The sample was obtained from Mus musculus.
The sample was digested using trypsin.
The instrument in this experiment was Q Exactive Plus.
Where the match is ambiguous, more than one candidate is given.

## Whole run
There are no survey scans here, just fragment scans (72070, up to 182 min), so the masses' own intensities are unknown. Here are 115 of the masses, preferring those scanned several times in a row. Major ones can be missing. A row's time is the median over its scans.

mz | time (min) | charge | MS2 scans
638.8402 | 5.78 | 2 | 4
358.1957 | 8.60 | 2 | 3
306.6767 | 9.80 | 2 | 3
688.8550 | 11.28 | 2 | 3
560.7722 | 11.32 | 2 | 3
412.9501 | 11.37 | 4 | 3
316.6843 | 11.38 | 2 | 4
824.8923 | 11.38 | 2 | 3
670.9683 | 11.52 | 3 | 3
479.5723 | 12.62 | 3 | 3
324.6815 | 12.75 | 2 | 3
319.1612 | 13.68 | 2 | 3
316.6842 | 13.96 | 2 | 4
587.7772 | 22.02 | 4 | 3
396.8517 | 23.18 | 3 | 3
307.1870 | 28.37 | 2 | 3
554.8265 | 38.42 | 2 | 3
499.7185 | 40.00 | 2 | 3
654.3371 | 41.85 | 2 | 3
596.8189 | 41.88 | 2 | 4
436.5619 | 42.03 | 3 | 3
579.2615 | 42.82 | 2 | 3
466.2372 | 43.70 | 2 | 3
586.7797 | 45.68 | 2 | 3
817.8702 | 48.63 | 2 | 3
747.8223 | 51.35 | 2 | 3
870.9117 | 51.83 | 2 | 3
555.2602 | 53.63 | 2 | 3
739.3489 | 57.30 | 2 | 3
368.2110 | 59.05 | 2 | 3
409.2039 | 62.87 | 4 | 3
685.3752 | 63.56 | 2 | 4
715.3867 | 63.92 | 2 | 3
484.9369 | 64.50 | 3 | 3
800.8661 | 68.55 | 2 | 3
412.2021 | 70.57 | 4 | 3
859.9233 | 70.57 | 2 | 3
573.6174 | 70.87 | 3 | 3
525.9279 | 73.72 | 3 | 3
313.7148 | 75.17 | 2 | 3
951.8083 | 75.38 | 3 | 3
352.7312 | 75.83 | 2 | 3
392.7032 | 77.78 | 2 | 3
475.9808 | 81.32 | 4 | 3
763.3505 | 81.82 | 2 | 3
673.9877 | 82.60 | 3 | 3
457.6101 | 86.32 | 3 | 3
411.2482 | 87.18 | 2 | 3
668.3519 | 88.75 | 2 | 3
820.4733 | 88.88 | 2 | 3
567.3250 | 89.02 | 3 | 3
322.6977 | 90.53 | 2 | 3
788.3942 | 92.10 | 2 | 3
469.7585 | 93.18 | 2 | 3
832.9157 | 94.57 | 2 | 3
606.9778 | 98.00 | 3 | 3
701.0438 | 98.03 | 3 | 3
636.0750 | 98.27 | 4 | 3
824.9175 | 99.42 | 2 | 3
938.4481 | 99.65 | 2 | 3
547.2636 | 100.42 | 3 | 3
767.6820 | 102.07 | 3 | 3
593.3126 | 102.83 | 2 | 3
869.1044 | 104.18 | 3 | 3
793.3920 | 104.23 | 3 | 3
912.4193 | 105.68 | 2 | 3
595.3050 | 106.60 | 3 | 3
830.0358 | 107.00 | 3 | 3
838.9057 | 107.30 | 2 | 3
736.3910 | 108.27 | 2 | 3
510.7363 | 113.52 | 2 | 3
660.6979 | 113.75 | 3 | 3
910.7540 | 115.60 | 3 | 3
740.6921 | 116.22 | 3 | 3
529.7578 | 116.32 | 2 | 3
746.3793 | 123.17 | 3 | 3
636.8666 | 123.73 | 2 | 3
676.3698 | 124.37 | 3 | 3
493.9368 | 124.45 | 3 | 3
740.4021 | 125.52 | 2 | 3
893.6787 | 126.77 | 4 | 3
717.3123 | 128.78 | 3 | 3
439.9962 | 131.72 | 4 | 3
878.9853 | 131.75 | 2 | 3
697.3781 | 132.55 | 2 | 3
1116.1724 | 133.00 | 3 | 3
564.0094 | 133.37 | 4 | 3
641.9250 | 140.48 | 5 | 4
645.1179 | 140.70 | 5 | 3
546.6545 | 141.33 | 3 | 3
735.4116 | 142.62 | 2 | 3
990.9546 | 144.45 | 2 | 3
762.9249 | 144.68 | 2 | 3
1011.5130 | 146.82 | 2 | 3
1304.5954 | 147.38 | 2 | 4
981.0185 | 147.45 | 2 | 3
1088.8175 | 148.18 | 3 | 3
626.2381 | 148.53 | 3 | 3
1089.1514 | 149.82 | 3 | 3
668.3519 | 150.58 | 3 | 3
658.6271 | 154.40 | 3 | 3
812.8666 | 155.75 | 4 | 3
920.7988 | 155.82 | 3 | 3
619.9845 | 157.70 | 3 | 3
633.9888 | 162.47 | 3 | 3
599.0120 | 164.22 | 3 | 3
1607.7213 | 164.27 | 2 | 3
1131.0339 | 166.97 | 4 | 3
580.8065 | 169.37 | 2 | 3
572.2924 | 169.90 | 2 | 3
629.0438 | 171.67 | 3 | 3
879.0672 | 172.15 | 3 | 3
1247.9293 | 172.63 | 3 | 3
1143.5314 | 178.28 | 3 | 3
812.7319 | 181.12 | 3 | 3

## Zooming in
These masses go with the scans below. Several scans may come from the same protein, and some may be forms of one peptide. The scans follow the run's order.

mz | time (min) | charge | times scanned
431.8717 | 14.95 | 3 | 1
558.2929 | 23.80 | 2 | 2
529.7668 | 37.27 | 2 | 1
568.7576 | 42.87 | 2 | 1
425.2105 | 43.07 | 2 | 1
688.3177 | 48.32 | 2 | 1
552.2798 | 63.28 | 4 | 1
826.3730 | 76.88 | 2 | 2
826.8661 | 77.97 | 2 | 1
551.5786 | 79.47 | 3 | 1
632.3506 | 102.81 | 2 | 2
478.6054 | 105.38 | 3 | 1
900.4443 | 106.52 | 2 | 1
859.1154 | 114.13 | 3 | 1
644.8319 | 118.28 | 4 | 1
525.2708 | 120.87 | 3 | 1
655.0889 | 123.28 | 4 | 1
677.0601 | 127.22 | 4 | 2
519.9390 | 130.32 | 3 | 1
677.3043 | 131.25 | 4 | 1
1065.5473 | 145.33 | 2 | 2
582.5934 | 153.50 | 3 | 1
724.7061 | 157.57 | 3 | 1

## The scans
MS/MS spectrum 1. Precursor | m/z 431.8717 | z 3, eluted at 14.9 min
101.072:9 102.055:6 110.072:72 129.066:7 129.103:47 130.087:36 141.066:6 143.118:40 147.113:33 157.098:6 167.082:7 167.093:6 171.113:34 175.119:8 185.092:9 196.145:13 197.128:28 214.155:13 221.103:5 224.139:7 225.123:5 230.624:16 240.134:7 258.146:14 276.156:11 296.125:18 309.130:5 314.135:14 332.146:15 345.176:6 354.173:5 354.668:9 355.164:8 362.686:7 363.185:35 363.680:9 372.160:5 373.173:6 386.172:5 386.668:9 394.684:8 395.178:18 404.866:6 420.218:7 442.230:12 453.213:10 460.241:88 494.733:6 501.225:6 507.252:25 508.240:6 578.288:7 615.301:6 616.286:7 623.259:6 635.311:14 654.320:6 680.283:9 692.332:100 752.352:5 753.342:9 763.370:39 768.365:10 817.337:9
Assignment: QLM(ox)HNGHPSEK
Match confidence: almost certain
Explained peaks: 101.07 [a1], 102.06 [imm. E], 110.07 [imm. H], 129.10 [y1-H2O], 130.09 [y1-NH3], 147.11 [y1], 157.10 [internal-PS-CO], 167.08 [internal-PS-H2O], 185.09 [internal-PS], 214.16 [a2], 224.14 [b2-H2O], 225.12 [b2-NH3], 230.62 [y4^2+], 258.15 [y2-H2O], 276.16 [y2], 296.13 [internal-PSE-H2O], 309.13 [internal-HNG], 314.14 [internal-PSE], 345.18 [y3-H2O], 363.19 [y3], 372.16 [b3-NH3], 442.23 [y4-H2O], 453.21 [y8^2+], 460.24 [y4], 623.26 [b5-NH3], 654.32 [y6], 680.28 [b6-NH3], 768.37 [y7], 817.34 [b7-NH3]
Looks chimeric with: VAGGASASSR (2+), giving 171.11 [b2], 175.12 [y1], 420.22 [y4], 507.25 [y5], 578.29 [y6], 635.31 [y7], 692.33 [y8], 763.37 [y9]

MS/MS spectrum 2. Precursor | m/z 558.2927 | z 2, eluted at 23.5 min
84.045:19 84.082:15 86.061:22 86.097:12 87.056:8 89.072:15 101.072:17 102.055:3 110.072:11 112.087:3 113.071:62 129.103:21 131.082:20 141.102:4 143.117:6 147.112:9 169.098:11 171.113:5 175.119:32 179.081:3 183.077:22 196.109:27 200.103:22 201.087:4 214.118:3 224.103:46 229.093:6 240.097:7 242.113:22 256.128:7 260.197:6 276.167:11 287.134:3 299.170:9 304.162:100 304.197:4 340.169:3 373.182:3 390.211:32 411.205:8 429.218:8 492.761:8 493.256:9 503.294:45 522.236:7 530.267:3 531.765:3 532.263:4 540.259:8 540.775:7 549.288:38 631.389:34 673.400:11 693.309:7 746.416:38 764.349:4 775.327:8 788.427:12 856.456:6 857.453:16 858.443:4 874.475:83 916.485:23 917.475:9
Assignment: (ac)-AQQDKLNTR
Match confidence: highly likely
Explained peaks: 84.05 [imm. Q-NH3], 84.08 [imm. K-NH3], 86.06 [a1], 86.10 [imm. L/I], 87.06 [imm. N], 101.07 [imm. Q], 112.09 [imm. R-NH3], 175.12 [y1], 214.12 [a2], 224.10 [b2-H2O], 242.11 [b2], 276.17 [y2], 373.18 [y3-NH3], 390.21 [y3], 492.76 [y8-H2O^2+], 493.26 [y8-NH3^2+], 503.29 [y4], 549.29 [prec-H2O^2+], 631.39 [y5], 746.42 [y6], 856.46 [y7-H2O], 857.45 [y7-NH3], 874.48 [y7]

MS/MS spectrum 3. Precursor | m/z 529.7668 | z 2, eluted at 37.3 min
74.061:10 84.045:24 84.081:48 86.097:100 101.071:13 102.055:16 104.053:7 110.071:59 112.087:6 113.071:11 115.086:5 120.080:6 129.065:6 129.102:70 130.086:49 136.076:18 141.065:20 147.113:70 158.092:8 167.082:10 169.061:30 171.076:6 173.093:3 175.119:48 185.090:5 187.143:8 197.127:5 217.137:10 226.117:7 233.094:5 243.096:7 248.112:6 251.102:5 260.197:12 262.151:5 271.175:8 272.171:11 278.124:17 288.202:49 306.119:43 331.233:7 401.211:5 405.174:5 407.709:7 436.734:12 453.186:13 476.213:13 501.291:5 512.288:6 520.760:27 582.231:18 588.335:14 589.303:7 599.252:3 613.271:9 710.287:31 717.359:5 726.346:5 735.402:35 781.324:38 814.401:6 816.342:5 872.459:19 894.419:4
Assignment: (ac)-SGHFEQAIK
Match confidence: highly likely
Explained peaks: 84.05 [imm. E-H2O], 84.08 [imm. K-NH3], 86.10 [imm. L/I], 101.07 [imm. Q], 102.06 [a1], 110.07 [imm. H], 120.08 [imm. F], 129.10 [y1-H2O], 130.09 [y1-NH3], 147.11 [y1], 169.06 [b2-H2O], 260.20 [y2], 306.12 [b3-H2O], 331.23 [y3], 405.17 [internal-FEQ], 436.73 [y7^2+], 453.19 [b4-H2O], 476.21 [internal-FEQA], 520.76 [prec-H2O^2+], 582.23 [b5-H2O], 588.34 [y5], 710.29 [b6-H2O], 735.40 [y6], 781.32 [b7-H2O], 872.46 [y7]

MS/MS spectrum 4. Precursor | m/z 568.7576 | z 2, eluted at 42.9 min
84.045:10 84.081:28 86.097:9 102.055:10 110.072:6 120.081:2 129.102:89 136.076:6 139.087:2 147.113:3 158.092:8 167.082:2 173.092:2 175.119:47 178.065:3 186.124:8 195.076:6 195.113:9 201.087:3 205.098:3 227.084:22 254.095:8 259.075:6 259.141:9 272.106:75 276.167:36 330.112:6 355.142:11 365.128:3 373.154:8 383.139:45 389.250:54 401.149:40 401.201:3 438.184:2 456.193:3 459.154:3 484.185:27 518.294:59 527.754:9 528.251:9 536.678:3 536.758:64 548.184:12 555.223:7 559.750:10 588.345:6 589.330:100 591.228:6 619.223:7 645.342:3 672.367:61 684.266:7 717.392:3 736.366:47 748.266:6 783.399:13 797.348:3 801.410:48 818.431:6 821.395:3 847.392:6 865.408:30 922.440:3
Assignment: C(pyrocam)KEM(ox)AELTR
Match confidence: more likely than not
Explained peaks: 84.05 [imm. E-H2O], 84.08 [imm. K-NH3], 86.10 [imm. L/I], 102.06 [imm. E], 158.09 [y1-NH3], 173.09 [internal-AE-CO], 175.12 [y1], 201.09 [internal-AE], 254.10 [b2-H2O], 259.14 [y2-NH3], 272.11 [b2], 276.17 [y2], 373.15 [a3], 383.14 [b3-H2O], 389.25 [y3], 401.15 [b3], 484.19 [b4-CH4SO], 518.29 [y4], 536.76 [prec-CH4SO^2+], 548.18 [b4], 555.22 [b5-CH4SO], 559.75 [prec-H2O^2+], 589.33 [y5], 591.23 [a5], 619.22 [b5], 672.37 [y6-CH4SO], 684.27 [b6-CH4SO], 736.37 [y6], 748.27 [b6], 797.35 [b7-CH4SO], 801.41 [y7-CH4SO], 847.39 [y7-H2O], 865.41 [y7]

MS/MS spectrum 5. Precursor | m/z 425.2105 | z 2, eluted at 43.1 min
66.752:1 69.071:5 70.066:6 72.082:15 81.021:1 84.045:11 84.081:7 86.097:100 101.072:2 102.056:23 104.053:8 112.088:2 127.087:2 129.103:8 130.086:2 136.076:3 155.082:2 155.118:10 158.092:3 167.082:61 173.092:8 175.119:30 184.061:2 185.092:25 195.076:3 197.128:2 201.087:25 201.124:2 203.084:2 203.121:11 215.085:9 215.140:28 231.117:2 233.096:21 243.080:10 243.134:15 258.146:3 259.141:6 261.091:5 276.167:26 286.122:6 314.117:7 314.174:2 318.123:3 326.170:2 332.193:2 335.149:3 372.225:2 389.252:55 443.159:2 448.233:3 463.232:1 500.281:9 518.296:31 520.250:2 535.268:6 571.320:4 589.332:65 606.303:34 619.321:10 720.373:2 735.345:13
Assignment: EMAELTR
Match confidence: almost certain
Explained peaks: 84.05 [imm. E-H2O], 86.10 [imm. L/I], 102.06 [a1], 104.05 [imm. M], 112.09 [imm. R-NH3], 158.09 [y1-NH3], 173.09 [internal-AE-CO], 175.12 [y1], 197.13 [internal-LT-H2O], 201.09 [internal-AE], 203.08 [internal-MA], 215.14 [internal-LT], 233.10 [a2], 243.08 [b2-H2O], 243.13 [internal-EL], 259.14 [y2-NH3], 261.09 [b2], 276.17 [y2], 314.12 [b3-H2O], 314.17 [internal-AEL], 372.23 [y3-NH3], 389.25 [y3], 443.16 [b4-H2O], 500.28 [y4-H2O], 518.30 [y4], 571.32 [y5-H2O], 589.33 [y5], 720.37 [y6]

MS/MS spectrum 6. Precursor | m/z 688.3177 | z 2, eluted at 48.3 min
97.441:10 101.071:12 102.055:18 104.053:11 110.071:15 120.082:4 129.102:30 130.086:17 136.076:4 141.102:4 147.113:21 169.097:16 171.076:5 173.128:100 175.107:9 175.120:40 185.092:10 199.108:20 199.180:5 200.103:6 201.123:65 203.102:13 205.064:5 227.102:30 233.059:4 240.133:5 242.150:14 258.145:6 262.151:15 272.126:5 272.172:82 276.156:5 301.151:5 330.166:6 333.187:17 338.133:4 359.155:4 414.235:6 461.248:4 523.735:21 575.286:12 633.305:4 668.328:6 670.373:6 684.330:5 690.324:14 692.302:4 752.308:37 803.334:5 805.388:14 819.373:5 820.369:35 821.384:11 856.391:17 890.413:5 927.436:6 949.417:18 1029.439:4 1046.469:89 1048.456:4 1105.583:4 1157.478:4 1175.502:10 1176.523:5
Assignment: SLEPEMNNQASR
Match confidence: almost certain
Explained peaks: 101.07 [imm. Q], 102.06 [imm. E], 104.05 [imm. M], 173.13 [a2], 175.12 [y1], 199.11 [internal-EP-CO], 200.10 [internal-QA], 201.12 [b2], 227.10 [internal-EP], 262.15 [y2], 330.17 [b3], 333.19 [y3], 461.25 [y4], 523.74 [y9^2+], 575.29 [y5], 803.33 [y7-NH3], 820.37 [y7], 949.42 [y8], 1029.44 [y9-NH3], 1046.47 [y9], 1157.48 [y10-H2O], 1175.50 [y10]

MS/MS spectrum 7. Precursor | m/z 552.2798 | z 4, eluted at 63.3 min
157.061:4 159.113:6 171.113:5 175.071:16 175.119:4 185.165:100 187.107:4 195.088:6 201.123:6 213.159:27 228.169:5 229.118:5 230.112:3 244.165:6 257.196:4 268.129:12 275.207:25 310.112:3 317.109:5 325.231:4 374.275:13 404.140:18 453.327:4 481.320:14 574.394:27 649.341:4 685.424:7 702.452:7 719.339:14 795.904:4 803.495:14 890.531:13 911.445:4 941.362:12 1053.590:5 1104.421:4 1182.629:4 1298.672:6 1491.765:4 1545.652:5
Assignment: IVSSNDVGHDEYSTQSLVKK
Match confidence: almost certain
Explained peaks: 157.06 [internal-SS-H2O], 159.11 [internal-VS-CO], 175.07 [internal-SS], 185.17 [a2], 187.11 [internal-VS], 195.09 [internal-GH], 201.12 [internal-SL], 213.16 [b2], 228.17 [internal-VK], 230.11 [internal-TQ], 257.20 [y2-H2O], 275.21 [y2], 310.11 [internal-GHD], 317.11 [internal-SND], 374.28 [y3], 404.14 [internal-SSND], 574.39 [y5], 649.34 [y11^2+], 685.42 [y6-NH3], 702.45 [y6], 795.90 [y14^2+], 803.50 [y7], 890.53 [y8], 1053.59 [y9], 1182.63 [y10], 1491.77 [y13]

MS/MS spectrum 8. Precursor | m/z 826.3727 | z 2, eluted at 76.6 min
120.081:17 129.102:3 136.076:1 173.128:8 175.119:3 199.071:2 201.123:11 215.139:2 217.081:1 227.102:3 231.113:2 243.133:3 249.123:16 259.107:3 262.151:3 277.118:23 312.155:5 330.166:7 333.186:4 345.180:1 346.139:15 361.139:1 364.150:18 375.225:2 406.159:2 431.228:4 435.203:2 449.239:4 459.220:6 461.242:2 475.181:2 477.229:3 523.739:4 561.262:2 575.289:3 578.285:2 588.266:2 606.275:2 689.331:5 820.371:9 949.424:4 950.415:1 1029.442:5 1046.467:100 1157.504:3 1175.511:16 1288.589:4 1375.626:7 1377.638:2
Against scan 6, the neutral mass is about 276.11 Da heavier. Shared peaks include scan 6's y3, y4, y5, y7, y8, y9, y9^2+ and y10. Moved by the same mass: scan 6's b2 to 477.23 (b4 here), b3 to 606.28 (b5 here).
Assignment: FESLEPEMNNQASR
Match confidence: almost certain
Explained peaks: 120.08 [imm. F], 173.13 [internal-SL-CO], 175.12 [y1], 199.07 [internal-ES-H2O], 201.12 [internal-SL], 215.14 [internal-LE-CO], 217.08 [internal-ES], 227.10 [internal-EP], 243.13 [internal-LE], 249.12 [a2], 259.11 [b2-H2O], 262.15 [y2], 277.12 [b2], 312.16 [internal-ESL-H2O], 330.17 [internal-ESL], 333.19 [y3], 346.14 [b3-H2O], 364.15 [b3], 449.24 [a4], 459.22 [b4-H2O], 461.24 [y4], 477.23 [b4], 523.74 [y9^2+], 575.29 [y5], 578.29 [a5], 606.28 [b5], 689.33 [y6], 820.37 [y7], 949.42 [y8], 1029.44 [y9-NH3], 1046.47 [y9], 1157.50 [y10-H2O], 1175.51 [y10], 1288.59 [y11], 1375.63 [y12]

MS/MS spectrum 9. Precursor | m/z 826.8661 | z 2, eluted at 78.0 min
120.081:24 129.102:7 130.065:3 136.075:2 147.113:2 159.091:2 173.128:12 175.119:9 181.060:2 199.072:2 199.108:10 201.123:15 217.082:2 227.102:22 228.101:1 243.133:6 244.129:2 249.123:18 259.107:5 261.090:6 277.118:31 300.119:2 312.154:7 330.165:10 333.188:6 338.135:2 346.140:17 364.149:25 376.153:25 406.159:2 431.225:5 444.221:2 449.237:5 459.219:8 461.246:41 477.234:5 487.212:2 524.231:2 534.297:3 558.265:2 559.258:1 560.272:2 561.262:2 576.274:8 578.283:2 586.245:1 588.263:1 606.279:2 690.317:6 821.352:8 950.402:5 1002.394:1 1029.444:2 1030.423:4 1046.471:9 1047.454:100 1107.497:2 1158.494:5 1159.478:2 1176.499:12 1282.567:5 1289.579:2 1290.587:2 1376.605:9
Relative to scan 8, the neutral mass is about 0.99 Da heavier. Recurring here: that scan's b2, b3, b4, b5, y1, y3 and y4. Moved by the same mass: that scan's y5 to 576.27, y6 to 690.32, y7 to 821.35, y8 to 950.40, y9 to 1047.45.
Assignment: FESLEPEMNN(deam)QASR
Match confidence: highly likely
Competing matches: FESLEPEMNNQ(deam)ASR [less likely]
The peaks do not settle the modification site.
Explained peaks for the leading candidate: 120.08 [imm. F], 173.13 [internal-SL-CO], 175.12 [y1], 199.07 [internal-ES-H2O], 199.11 [internal-EP-CO], 201.12 [internal-SL], 217.08 [internal-ES], 227.10 [internal-EP], 243.13 [internal-LE], 249.12 [a2], 259.11 [b2-H2O], 261.09 [internal-EM], 277.12 [b2], 312.15 [internal-ESL-H2O], 330.17 [internal-ESL], 333.19 [y3], 346.14 [b3-H2O], 364.15 [b3], 444.22 [y4-NH3], 449.24 [a4], 459.22 [b4-H2O], 461.25 [y4], 477.23 [b4], 524.23 [y9^2+], 558.27 [y5-H2O], 576.27 [y5], 578.28 [a5], 588.26 [b5-H2O], 606.28 [b5], 690.32 [y6], 821.35 [y7], 950.40 [y8], 1029.44 [y9-H2O], 1030.42 [y9-NH3], 1047.45 [y9], 1158.49 [y10-H2O], 1159.48 [y10-NH3], 1176.50 [y10], 1289.58 [y11], 1290.59 [y11 13C], 1376.61 [y12]

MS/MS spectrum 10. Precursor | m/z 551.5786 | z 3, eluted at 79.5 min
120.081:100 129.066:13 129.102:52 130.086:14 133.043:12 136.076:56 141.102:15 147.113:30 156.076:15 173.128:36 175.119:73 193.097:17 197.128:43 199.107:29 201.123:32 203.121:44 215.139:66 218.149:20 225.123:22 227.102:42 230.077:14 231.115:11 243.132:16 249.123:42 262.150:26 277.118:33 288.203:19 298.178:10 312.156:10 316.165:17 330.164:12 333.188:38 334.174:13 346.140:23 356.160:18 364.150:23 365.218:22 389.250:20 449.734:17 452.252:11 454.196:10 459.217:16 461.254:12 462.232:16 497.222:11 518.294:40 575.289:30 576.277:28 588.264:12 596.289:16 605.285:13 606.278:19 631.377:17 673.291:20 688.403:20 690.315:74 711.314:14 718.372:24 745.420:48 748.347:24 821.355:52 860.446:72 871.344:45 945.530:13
Same neutral mass as scan 9, in a different charge state. A modification may sit on another residue here, which would move the fragments between the two sites. Shared peaks include scan 9's b2, b3, b5, y1, y3, y5, y6 and y7.
Assignment: FESLEPEMNNQ(deam)ASR
Match confidence: more likely than not
Competing matches: FESLEPEMN(deam)NQASR [less likely]; FESLEPEMNN(deam)QASR [less likely]
The peaks do not settle the modification site.
Explained peaks for the leading candidate: 120.08 [imm. F], 175.12 [y1], 249.12 [a2], 262.15 [y2], 277.12 [b2], 312.16 [internal-ESL-H2O], 316.17 [y3-NH3], 330.16 [internal-ESL], 333.19 [y3], 346.14 [b3-H2O], 364.15 [b3], 462.23 [y4], 576.28 [y5], 588.26 [b5-H2O], 606.28 [b5], 673.29 [y6-NH3], 690.32 [y6], 821.36 [y7]

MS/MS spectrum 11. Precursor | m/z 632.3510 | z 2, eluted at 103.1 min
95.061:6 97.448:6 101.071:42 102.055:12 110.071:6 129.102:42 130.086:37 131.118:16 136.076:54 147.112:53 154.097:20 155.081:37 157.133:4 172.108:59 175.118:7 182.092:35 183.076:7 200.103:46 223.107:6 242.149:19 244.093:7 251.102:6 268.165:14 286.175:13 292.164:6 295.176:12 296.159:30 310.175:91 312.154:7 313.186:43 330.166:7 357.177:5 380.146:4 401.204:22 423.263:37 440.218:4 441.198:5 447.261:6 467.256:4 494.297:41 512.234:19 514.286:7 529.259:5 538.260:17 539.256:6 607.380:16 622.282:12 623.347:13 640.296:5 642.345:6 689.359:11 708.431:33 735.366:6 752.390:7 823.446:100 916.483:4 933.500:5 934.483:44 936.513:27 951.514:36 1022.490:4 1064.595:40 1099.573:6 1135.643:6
Assignment: QALQDTLALYK
Match confidence: almost certain
Explained peaks: 101.07 [a1], 129.10 [y1-H2O], 130.09 [y1-NH3], 136.08 [imm. Y], 147.11 [y1], 172.11 [a2], 182.09 [b2-H2O], 183.08 [b2-NH3], 200.10 [b2], 242.15 [internal-LQ], 244.09 [internal-QD], 268.17 [internal-TLA-H2O], 286.18 [internal-TLA], 292.16 [y2-H2O], 295.18 [b3-H2O], 296.16 [b3-NH3], 310.18 [y2], 312.15 [internal-DTL-H2O], 313.19 [b3], 330.17 [internal-DTL], 357.18 [internal-LQD], 401.20 [internal-DTLA], 423.26 [y3], 467.26 [y8-H2O^2+], 494.30 [y4], 538.26 [b5-H2O], 607.38 [y5], 623.35 [prec-H2O^2+], 640.30 [b6-NH3], 708.43 [y6], 752.39 [b7-H2O], 823.45 [y7], 933.50 [y8-H2O], 934.48 [y8-NH3], 936.51 [b9-H2O], 951.51 [y8], 1064.60 [y9], 1099.57 [b10-H2O], 1135.64 [y10]

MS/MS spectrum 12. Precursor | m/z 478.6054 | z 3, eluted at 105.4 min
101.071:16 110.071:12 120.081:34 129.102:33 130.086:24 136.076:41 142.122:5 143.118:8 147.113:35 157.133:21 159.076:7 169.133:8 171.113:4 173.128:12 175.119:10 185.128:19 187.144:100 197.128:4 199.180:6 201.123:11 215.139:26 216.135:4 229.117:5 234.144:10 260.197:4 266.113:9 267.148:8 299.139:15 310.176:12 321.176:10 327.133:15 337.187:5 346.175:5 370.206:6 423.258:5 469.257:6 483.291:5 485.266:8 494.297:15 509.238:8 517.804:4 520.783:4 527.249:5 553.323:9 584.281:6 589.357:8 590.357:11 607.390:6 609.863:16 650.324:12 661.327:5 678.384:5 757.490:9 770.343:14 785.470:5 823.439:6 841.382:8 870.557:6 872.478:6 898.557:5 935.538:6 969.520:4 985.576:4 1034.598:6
Relative to scan 11, the neutral mass is about 170.11 Da heavier. The peaks in common include that scan's y1, y2, y3 and y4. Moved by the same mass: that scan's b2 to 370.21 (b3 here), b3 to 483.29 (b4 here).
Assignment: (ac)-KQALQDTLALYK
Match confidence: more likely than not
Competing matches: K(ac)QALQDTLALYK [less likely]
The peaks do not settle the modification site.
Explained peaks for the leading candidate: 101.07 [imm. Q], 129.10 [y1-H2O], 130.09 [y1-NH3], 136.08 [imm. Y], 143.12 [a1], 147.11 [y1], 171.11 [b1], 310.18 [y2], 370.21 [b3], 423.26 [y3], 483.29 [b4], 494.30 [y4], 590.36 [y5-NH3]

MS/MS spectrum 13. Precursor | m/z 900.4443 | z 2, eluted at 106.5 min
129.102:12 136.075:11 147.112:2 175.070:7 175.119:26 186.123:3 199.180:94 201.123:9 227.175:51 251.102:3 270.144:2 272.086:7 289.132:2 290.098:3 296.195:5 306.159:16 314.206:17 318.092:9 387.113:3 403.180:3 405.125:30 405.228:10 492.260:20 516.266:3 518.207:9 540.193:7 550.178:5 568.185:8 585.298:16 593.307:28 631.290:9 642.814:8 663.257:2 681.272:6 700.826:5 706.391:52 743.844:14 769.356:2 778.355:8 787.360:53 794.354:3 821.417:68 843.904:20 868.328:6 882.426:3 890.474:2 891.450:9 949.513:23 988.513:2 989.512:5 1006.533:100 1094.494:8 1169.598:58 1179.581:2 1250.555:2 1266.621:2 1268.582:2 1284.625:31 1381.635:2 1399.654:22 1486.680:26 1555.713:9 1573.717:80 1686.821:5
Assignment: ILSSDDYGKDLTSVMR
Match confidence: almost certain
Explained peaks: 136.08 [imm. Y], 175.07 [internal-SS], 175.12 [y1], 186.12 [internal-GK], 199.18 [a2], 201.12 [internal-LS], 227.18 [b2], 272.09 [internal-SSD-H2O], 289.13 [y2-NH3], 290.10 [internal-SSD], 296.20 [b3-H2O], 306.16 [y2], 314.21 [b3], 318.09 [internal-SDD], 403.18 [internal-LSSD], 405.13 [internal-SSDD], 405.23 [y3], 492.26 [y4], 516.27 [b5], 585.30 [y10^2+], 593.31 [y5], 631.29 [b6], 642.81 [y11^2+], 706.39 [y6], 743.84 [y13^2+], 778.36 [y14-H2O^2+], 787.36 [y14^2+], 794.35 [b7], 821.42 [y7], 843.90 [y15^2+], 949.51 [y8], 989.51 [y9-NH3], 1006.53 [y9], 1094.49 [b10], 1169.60 [y10], 1266.62 [y11-H2O], 1284.63 [y11], 1381.64 [y12-H2O], 1399.65 [y12], 1486.68 [y13], 1555.71 [y14-H2O], 1573.72 [y14]

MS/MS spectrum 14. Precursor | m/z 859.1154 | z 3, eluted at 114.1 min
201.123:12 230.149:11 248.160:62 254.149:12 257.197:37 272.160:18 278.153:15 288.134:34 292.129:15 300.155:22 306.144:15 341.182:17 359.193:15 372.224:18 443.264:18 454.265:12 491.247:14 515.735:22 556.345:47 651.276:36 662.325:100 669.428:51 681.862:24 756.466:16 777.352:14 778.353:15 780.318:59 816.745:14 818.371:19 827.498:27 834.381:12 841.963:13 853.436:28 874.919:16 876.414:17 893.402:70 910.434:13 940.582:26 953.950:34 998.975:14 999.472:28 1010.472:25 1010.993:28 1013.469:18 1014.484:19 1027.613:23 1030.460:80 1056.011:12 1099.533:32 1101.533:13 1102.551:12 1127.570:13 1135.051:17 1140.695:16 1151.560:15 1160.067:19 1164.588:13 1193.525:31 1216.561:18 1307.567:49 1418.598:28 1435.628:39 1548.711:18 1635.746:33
Assignment: KKDALLSALSIQNYHLEC(cam)NETK
Match confidence: highly likely
Explained peaks: 201.12 [internal-LS], 230.15 [y2-H2O], 248.16 [y2], 254.15 [internal-LSA-H2O], 257.20 [b2], 272.16 [internal-LSA], 300.16 [internal-DAL], 359.19 [y3-H2O], 372.22 [b3], 443.26 [b4], 491.25 [y4], 515.74 [y8^2+], 556.35 [b5], 651.28 [y5], 669.43 [b6], 756.47 [b7], 780.32 [y6], 818.37 [y13^2+], 827.50 [b8], 841.96 [b15^2+], 853.44 [prec-NH3^3+], 874.92 [y14^2+], 893.40 [y7], 910.43 [y15^2+], 940.58 [b9], 953.95 [y16^2+], 1027.61 [b10], 1030.46 [y8], 1102.55 [y19^2+], 1140.70 [b11], 1151.56 [y20-NH3^2+], 1160.07 [y20^2+], 1164.59 [b20^2+], 1193.53 [y9], 1307.57 [y10], 1418.60 [y11-NH3], 1435.63 [y11], 1548.71 [y12], 1635.75 [y13]

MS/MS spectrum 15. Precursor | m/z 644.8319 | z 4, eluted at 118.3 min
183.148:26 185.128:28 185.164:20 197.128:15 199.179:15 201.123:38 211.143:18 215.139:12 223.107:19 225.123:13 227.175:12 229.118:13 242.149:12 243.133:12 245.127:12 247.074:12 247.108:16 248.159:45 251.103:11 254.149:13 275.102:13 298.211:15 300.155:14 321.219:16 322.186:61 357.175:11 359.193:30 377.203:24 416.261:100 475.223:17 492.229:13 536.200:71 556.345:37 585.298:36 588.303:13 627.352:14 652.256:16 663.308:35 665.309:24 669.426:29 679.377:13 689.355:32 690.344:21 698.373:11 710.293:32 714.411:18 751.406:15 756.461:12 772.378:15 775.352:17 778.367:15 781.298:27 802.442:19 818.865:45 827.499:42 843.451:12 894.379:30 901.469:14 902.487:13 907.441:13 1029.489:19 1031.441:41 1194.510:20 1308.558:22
Relative to scan 14, this peptide measures about 0.97 Da heavier. The peaks in common include that scan's b5, b6, b7, b8 and y2. Shifted by that mass: that scan's y4 to 492.23, y5 to 652.26, y6 to 781.30, y7 to 894.38, y8 to 1031.44.
Assignment: KKDALLSALSIQNYHLEC(cam)N(deam)ETK
Match confidence: almost certain
Explained peaks: 248.16 [y2], 298.21 [internal-ALL], 300.16 [internal-DAL], 359.19 [y3-H2O], 377.20 [y3], 492.23 [y4], 556.35 [b5], 652.26 [y5], 669.43 [b6], 710.29 [y11-NH3^2+], 756.46 [b7], 775.35 [y12^2+], 781.30 [y6], 818.87 [y13^2+], 827.50 [b8], 894.38 [y7], 1031.44 [y8], 1194.51 [y9], 1308.56 [y10]

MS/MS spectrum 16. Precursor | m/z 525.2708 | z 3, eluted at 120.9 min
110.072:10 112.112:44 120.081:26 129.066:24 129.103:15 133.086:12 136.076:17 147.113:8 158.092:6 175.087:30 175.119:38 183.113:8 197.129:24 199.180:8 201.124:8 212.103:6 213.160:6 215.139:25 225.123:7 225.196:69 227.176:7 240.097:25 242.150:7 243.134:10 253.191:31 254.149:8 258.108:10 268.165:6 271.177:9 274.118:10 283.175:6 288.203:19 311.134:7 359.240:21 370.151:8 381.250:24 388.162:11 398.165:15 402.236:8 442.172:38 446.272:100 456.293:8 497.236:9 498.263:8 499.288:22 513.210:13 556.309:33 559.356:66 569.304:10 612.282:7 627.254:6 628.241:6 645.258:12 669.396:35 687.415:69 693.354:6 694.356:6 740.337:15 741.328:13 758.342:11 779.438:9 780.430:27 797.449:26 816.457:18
Assignment: EQW(ox)ANLEQLSAIR
Match confidence: more likely than not
Explained peaks: 158.09 [y1-NH3], 175.12 [y1], 183.11 [internal-LS-H2O], 201.12 [internal-LS], 215.14 [internal-LE-CO], 225.12 [internal-LE-H2O], 240.10 [b2-H2O], 242.15 [internal-QL], 243.13 [internal-LE], 258.11 [b2], 271.18 [y2-NH3], 274.12 [internal-W(ox)A], 288.20 [y2], 359.24 [y3], 388.16 [internal-W(ox)AN], 442.17 [b3-H2O], 446.27 [y4], 513.21 [b4-H2O], 559.36 [y5], 627.25 [b5-H2O], 628.24 [b5-NH3], 645.26 [b5], 687.42 [y6], 740.34 [b6-H2O], 758.34 [b6], 816.46 [y7]

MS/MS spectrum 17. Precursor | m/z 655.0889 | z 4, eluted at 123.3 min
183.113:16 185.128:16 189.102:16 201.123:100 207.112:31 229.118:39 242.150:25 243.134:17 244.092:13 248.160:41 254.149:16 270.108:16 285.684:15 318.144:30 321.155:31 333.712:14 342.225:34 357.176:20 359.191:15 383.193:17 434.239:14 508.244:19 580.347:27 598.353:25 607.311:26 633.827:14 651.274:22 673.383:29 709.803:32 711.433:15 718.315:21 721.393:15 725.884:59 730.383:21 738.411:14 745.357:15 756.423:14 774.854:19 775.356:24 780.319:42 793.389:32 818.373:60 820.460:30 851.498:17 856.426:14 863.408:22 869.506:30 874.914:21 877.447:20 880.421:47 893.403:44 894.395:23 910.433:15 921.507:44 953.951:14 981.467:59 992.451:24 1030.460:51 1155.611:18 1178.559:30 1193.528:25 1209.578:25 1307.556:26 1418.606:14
Assignment: (ac)-KKDALLSALSIQNYHLEC(cam)NETK
Match confidence: less likely
Competing matches: KK(ac)DALLSALSIQNYHLEC(cam)NETK [less likely]; K(ac)KDALLSALSIQNYHLEC(cam)NETK [less likely]
The peaks do not settle the modification site.
Explained peaks for the leading candidate: 189.10 [y3^2+], 248.16 [y2], 359.19 [y3-H2O], 580.35 [b5-H2O], 598.35 [b5], 651.27 [y5], 709.80 [y11-NH3^2+], 711.43 [b6], 718.32 [y11^2+], 774.85 [y12^2+], 775.36 [y12^2+ 13C], 780.32 [y6], 818.37 [y13^2+], 851.50 [b8-H2O], 869.51 [b8], 874.91 [y14^2+], 893.40 [y7], 910.43 [y15^2+], 953.95 [y16^2+], 1030.46 [y8], 1193.53 [y9], 1307.56 [y10], 1418.61 [y11-NH3]

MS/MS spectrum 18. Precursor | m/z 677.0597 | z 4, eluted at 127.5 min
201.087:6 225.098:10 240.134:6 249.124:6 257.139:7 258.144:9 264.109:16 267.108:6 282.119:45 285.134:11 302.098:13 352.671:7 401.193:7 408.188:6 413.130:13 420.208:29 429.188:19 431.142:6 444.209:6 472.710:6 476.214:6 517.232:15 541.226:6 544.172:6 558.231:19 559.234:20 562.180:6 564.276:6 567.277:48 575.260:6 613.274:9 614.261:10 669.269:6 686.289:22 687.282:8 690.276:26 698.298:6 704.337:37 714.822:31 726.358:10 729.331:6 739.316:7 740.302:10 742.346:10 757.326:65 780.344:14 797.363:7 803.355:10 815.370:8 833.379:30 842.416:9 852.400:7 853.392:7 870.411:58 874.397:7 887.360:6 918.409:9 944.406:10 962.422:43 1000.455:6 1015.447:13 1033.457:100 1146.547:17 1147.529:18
Assignment: SGHFEQAIKEGEDMIAEEHFGSEK
Match confidence: almost certain
Explained peaks: 201.09 [internal-AE], 257.14 [internal-HF-CO], 258.14 [y2-H2O], 264.11 [b3-H2O], 267.11 [internal-EH], 282.12 [b3], 285.13 [internal-HF], 302.10 [internal-GED], 352.67 [y6^2+], 401.19 [a4], 408.19 [y7-H2O^2+], 420.21 [y4], 429.19 [b4], 431.14 [internal-EGED], 444.21 [internal-KEGE], 472.71 [y8-H2O^2+], 476.21 [internal-FEQA], 517.23 [y9^2+], 558.23 [b5], 564.28 [b10^2+], 567.28 [y5], 669.27 [b6-NH3], 686.29 [b6], 704.34 [y6], 714.82 [b13^2+], 729.33 [a7], 739.32 [b7-H2O], 740.30 [b7-NH3], 757.33 [b7], 780.34 [b14^2+], 815.37 [y7-H2O], 833.38 [y7], 842.42 [a8], 852.40 [b8-H2O], 870.41 [b8], 918.41 [y16^2+], 944.41 [y8-H2O], 962.42 [y8], 1015.45 [y9-H2O], 1033.46 [y9], 1146.55 [y10]

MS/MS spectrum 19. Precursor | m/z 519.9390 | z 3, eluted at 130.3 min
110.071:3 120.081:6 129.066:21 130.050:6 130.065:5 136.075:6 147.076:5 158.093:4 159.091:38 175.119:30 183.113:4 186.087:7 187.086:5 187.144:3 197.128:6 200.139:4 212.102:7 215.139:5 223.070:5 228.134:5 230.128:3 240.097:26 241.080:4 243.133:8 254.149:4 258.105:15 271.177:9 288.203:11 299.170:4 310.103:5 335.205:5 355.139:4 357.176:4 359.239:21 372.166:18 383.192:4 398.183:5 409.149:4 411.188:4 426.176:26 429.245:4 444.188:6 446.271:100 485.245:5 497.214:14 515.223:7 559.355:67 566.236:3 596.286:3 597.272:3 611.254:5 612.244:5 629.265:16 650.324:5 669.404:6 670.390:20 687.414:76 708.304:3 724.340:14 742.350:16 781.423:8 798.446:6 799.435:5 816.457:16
Assignment: EQWANLEQLSAIR
Match confidence: almost certain
Explained peaks: 158.09 [y1-NH3], 159.09 [imm. W], 175.12 [y1], 186.09 [internal-AN], 200.14 [internal-NL-CO], 215.14 [internal-LE-CO], 228.13 [internal-NL], 240.10 [b2-H2O], 241.08 [b2-NH3], 243.13 [internal-LE], 258.11 [b2], 271.18 [y2-NH3], 288.20 [y2], 299.17 [internal-ANL], 335.21 [y6-H2O^2+], 357.18 [internal-NLE], 359.24 [y3], 372.17 [internal-WAN], 426.18 [b3-H2O], 429.25 [y4-NH3], 444.19 [b3], 446.27 [y4], 497.21 [b4-H2O], 515.22 [b4], 559.36 [y5], 611.25 [b5-H2O], 612.24 [b5-NH3], 629.27 [b5], 669.40 [y6-H2O], 670.39 [y6-NH3], 687.41 [y6], 724.34 [b6-H2O], 742.35 [b6], 798.45 [y7-H2O], 799.44 [y7-NH3], 816.46 [y7]

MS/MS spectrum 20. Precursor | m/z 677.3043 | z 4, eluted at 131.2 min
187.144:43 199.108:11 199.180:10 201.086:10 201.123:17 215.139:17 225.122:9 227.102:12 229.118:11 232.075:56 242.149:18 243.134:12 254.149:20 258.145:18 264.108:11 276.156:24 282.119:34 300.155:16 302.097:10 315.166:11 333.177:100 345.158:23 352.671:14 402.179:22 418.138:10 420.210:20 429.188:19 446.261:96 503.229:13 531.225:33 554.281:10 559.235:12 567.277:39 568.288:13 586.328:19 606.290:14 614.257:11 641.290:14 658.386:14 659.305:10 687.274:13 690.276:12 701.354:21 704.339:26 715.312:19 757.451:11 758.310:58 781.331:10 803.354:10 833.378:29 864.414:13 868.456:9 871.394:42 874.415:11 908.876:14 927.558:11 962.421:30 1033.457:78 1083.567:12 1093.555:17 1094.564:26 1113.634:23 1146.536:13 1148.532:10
Compared with scan 18, this peptide measures about 0.98 Da heavier. The peaks in common include scan 18's y4, y5, y6, y6^2+, y7, y8, y9 and y10. Moved by the same mass, divided by the ion's charge: scan 18's b6 to 687.27, b7 to 758.31, b8 to 871.39, b13^2+ to 715.31.
Assignment: SGHFEQ(deam)AIKEGEDMIAEEHFGSEK
Match confidence: almost certain
Explained peaks: 258.15 [y2-H2O], 264.11 [b3-H2O], 276.16 [y2], 282.12 [b3], 302.10 [internal-GED], 315.17 [internal-KEG], 345.16 [y9^3+], 352.67 [y6^2+], 420.21 [y4], 429.19 [b4], 567.28 [y5], 641.29 [y22^4+], 687.27 [b6], 704.34 [y6], 715.31 [b13^2+], 758.31 [b7], 781.33 [y14-NH3^2+], 833.38 [y7], 871.39 [b8], 962.42 [y8], 1033.46 [y9], 1146.54 [y10]

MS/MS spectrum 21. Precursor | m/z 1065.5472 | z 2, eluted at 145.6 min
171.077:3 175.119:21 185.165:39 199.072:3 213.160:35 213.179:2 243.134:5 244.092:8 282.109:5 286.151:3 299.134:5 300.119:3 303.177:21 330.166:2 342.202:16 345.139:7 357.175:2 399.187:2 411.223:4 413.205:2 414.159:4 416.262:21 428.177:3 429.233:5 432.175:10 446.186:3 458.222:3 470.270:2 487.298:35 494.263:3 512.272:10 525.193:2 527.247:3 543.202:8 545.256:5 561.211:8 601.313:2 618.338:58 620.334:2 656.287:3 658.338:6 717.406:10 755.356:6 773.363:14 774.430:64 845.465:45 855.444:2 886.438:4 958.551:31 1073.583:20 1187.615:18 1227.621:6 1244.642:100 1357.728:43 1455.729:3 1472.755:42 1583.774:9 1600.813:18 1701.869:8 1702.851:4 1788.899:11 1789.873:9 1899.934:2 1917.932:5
Assignment: VIESTQDLGNDLAGVMALQR
Match confidence: almost certain
Explained peaks: 175.12 [y1], 185.17 [a2], 213.16 [b2], 243.13 [internal-IE], 244.09 [internal-QD], 286.15 [y2-NH3], 303.18 [y2], 330.17 [internal-IES], 342.20 [b3], 345.14 [internal-TQD], 357.18 [internal-QDL], 411.22 [b4-H2O], 416.26 [y3], 429.23 [b4], 432.18 [internal-STQD], 446.19 [internal-ESTQ], 458.22 [internal-TQDL], 470.27 [y4-NH3], 487.30 [y4], 512.27 [b5-H2O], 601.31 [y5-NH3], 618.34 [y5], 658.34 [b6], 717.41 [y6], 755.36 [b7-H2O], 773.36 [b7], 774.43 [y7], 845.47 [y8], 958.55 [y9], 1073.58 [y10], 1187.62 [y11], 1227.62 [y12-NH3], 1244.64 [y12], 1357.73 [y13], 1455.73 [y14-NH3], 1472.76 [y14], 1583.77 [y15-NH3], 1600.81 [y15], 1701.87 [y16], 1788.90 [y17], 1899.93 [y18-H2O], 1917.93 [y18]

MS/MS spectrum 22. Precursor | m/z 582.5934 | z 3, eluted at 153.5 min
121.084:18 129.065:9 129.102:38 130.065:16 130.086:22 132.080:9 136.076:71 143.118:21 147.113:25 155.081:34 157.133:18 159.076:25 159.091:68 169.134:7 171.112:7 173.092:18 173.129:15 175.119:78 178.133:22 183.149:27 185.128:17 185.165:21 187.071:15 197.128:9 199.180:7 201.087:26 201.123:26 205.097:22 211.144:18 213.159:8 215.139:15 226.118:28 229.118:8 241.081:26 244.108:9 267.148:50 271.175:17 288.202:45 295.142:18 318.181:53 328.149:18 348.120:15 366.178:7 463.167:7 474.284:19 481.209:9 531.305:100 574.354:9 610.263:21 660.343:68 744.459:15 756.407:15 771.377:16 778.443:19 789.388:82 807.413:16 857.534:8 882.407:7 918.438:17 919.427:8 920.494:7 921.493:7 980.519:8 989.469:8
Assignment: FFWEM(ox)AEEEGWIR
Match confidence: almost certain
Explained peaks: 159.08 [internal-EG-CO], 159.09 [imm. W], 173.09 [internal-AE-CO], 175.12 [y1], 187.07 [internal-EG], 201.09 [internal-AE], 244.11 [internal-GW], 267.15 [a2], 271.18 [y2-NH3], 288.20 [y2], 295.14 [b2], 348.12 [internal-EM(ox)A], 463.17 [internal-WEM(ox)], 474.28 [y3], 531.31 [y4], 610.26 [b4], 660.34 [y5], 771.38 [y6-H2O], 789.39 [y6], 918.44 [y7], 989.47 [y8]

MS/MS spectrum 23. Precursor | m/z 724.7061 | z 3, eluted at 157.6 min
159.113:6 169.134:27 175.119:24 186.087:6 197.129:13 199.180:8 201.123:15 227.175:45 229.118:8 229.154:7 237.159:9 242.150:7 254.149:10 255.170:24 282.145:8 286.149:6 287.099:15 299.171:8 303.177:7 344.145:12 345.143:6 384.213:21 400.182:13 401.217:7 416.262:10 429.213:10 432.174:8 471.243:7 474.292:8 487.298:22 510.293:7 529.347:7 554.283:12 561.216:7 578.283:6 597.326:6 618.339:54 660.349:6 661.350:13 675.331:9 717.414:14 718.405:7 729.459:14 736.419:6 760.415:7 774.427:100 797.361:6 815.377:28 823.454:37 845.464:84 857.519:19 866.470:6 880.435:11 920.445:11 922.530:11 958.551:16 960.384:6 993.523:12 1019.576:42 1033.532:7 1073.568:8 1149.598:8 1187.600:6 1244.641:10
Compared with scan 21, the neutral mass is about 42.02 Da heavier. Shared peaks include that scan's y4, y5, y6, y7, y8, y9, y10 and y12. Moved by the same mass: that scan's b2 to 255.17, b3 to 384.21, b4 to 471.24, b7 to 815.38.
Assignment: (ac)-VIESTQDLGNDLAGVMALQR
Match confidence: highly likely
Explained peaks: 175.12 [y1], 201.12 [internal-DL-CO], 227.18 [a2], 229.12 [internal-DL], 237.16 [b2-H2O], 242.15 [internal-LQ], 255.17 [b2], 286.15 [y2-NH3], 287.10 [internal-GND], 303.18 [y2], 345.14 [internal-TQD], 384.21 [b3], 400.18 [internal-DLGN], 416.26 [y3], 432.17 [internal-STQD], 471.24 [b4], 487.30 [y4], 554.28 [b5-H2O], 618.34 [y5], 717.41 [y6], 774.43 [y7], 797.36 [b7-H2O], 815.38 [b7], 845.46 [y8], 958.55 [y9], 1073.57 [y10], 1244.64 [y12]

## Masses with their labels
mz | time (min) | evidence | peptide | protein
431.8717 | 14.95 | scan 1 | QLM(ox)HNGHPSEK | Sptbn1
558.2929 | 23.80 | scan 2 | (ac)-AQQDKLNTR | Sptbn1
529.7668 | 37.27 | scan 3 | (ac)-SGHFEQAIK | Sptbn1
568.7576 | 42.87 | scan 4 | C(pyrocam)KEM(ox)AELTR (uncertain) | Sptbn1, if the peptide is right
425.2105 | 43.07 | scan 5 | EMAELTR | Sptbn1 (or a close relative)
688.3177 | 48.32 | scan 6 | SLEPEMNNQASR | Sptbn1
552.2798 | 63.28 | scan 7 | IVSSNDVGHDEYSTQSLVKK | Sptbn1
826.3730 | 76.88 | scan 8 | FESLEPEMNNQASR | Sptbn1
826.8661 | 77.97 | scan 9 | FESLEPEMNN(deam)QASR (site uncertain) | Sptbn1
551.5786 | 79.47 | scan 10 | FESLEPEMNNQ(deam)ASR (site uncertain) | Sptbn1
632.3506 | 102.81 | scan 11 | QALQDTLALYK | Sptbn1
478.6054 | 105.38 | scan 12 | (ac)-KQALQDTLALYK (site uncertain) | Sptbn1
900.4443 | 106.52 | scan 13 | ILSSDDYGKDLTSVMR | Sptbn1
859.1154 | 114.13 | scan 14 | KKDALLSALSIQNYHLEC(cam)NETK | Sptbn1
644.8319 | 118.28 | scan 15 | KKDALLSALSIQNYHLEC(cam)N(deam)ETK | Sptbn1
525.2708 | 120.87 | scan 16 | EQW(ox)ANLEQLSAIR (uncertain) | Sptbn1, if the peptide is right
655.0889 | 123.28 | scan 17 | (ac)-KKDALLSALSIQNYHLEC(cam)NETK (only a guess) | Sptbn1, if the peptide is right
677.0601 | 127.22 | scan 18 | SGHFEQAIKEGEDMIAEEHFGSEK | Sptbn1
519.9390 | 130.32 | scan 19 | EQWANLEQLSAIR | Sptbn1
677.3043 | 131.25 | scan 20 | SGHFEQ(deam)AIKEGEDMIAEEHFGSEK | Sptbn1
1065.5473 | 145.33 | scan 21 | VIESTQDLGNDLAGVMALQR | Sptbn1
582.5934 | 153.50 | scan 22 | FFWEM(ox)AEEEGWIR | Sptbn1
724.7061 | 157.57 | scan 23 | (ac)-VIESTQDLGNDLAGVMALQR | Sptbn1

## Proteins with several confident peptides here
- Scans 1, 2, 3, 5, 6, 7, 8, 9, 10, 11, 12, 13, 14, 15, 18, 19, 20, 21, 22 and 23: 15 peptides of Spectrin beta chain, non-erythrocytic 1 (Sptbn1, Q62261). These scans cover residues 643-655, 660-675, 691-714, 724-736, 766-785, 833-839, 842-853, 891-904, 914-924, 928-936, 947-968 and 977-996 of its 2363 residues. 1 of the peptides could also come from a close relative. Scans 4, 16 and 17 may belong here too.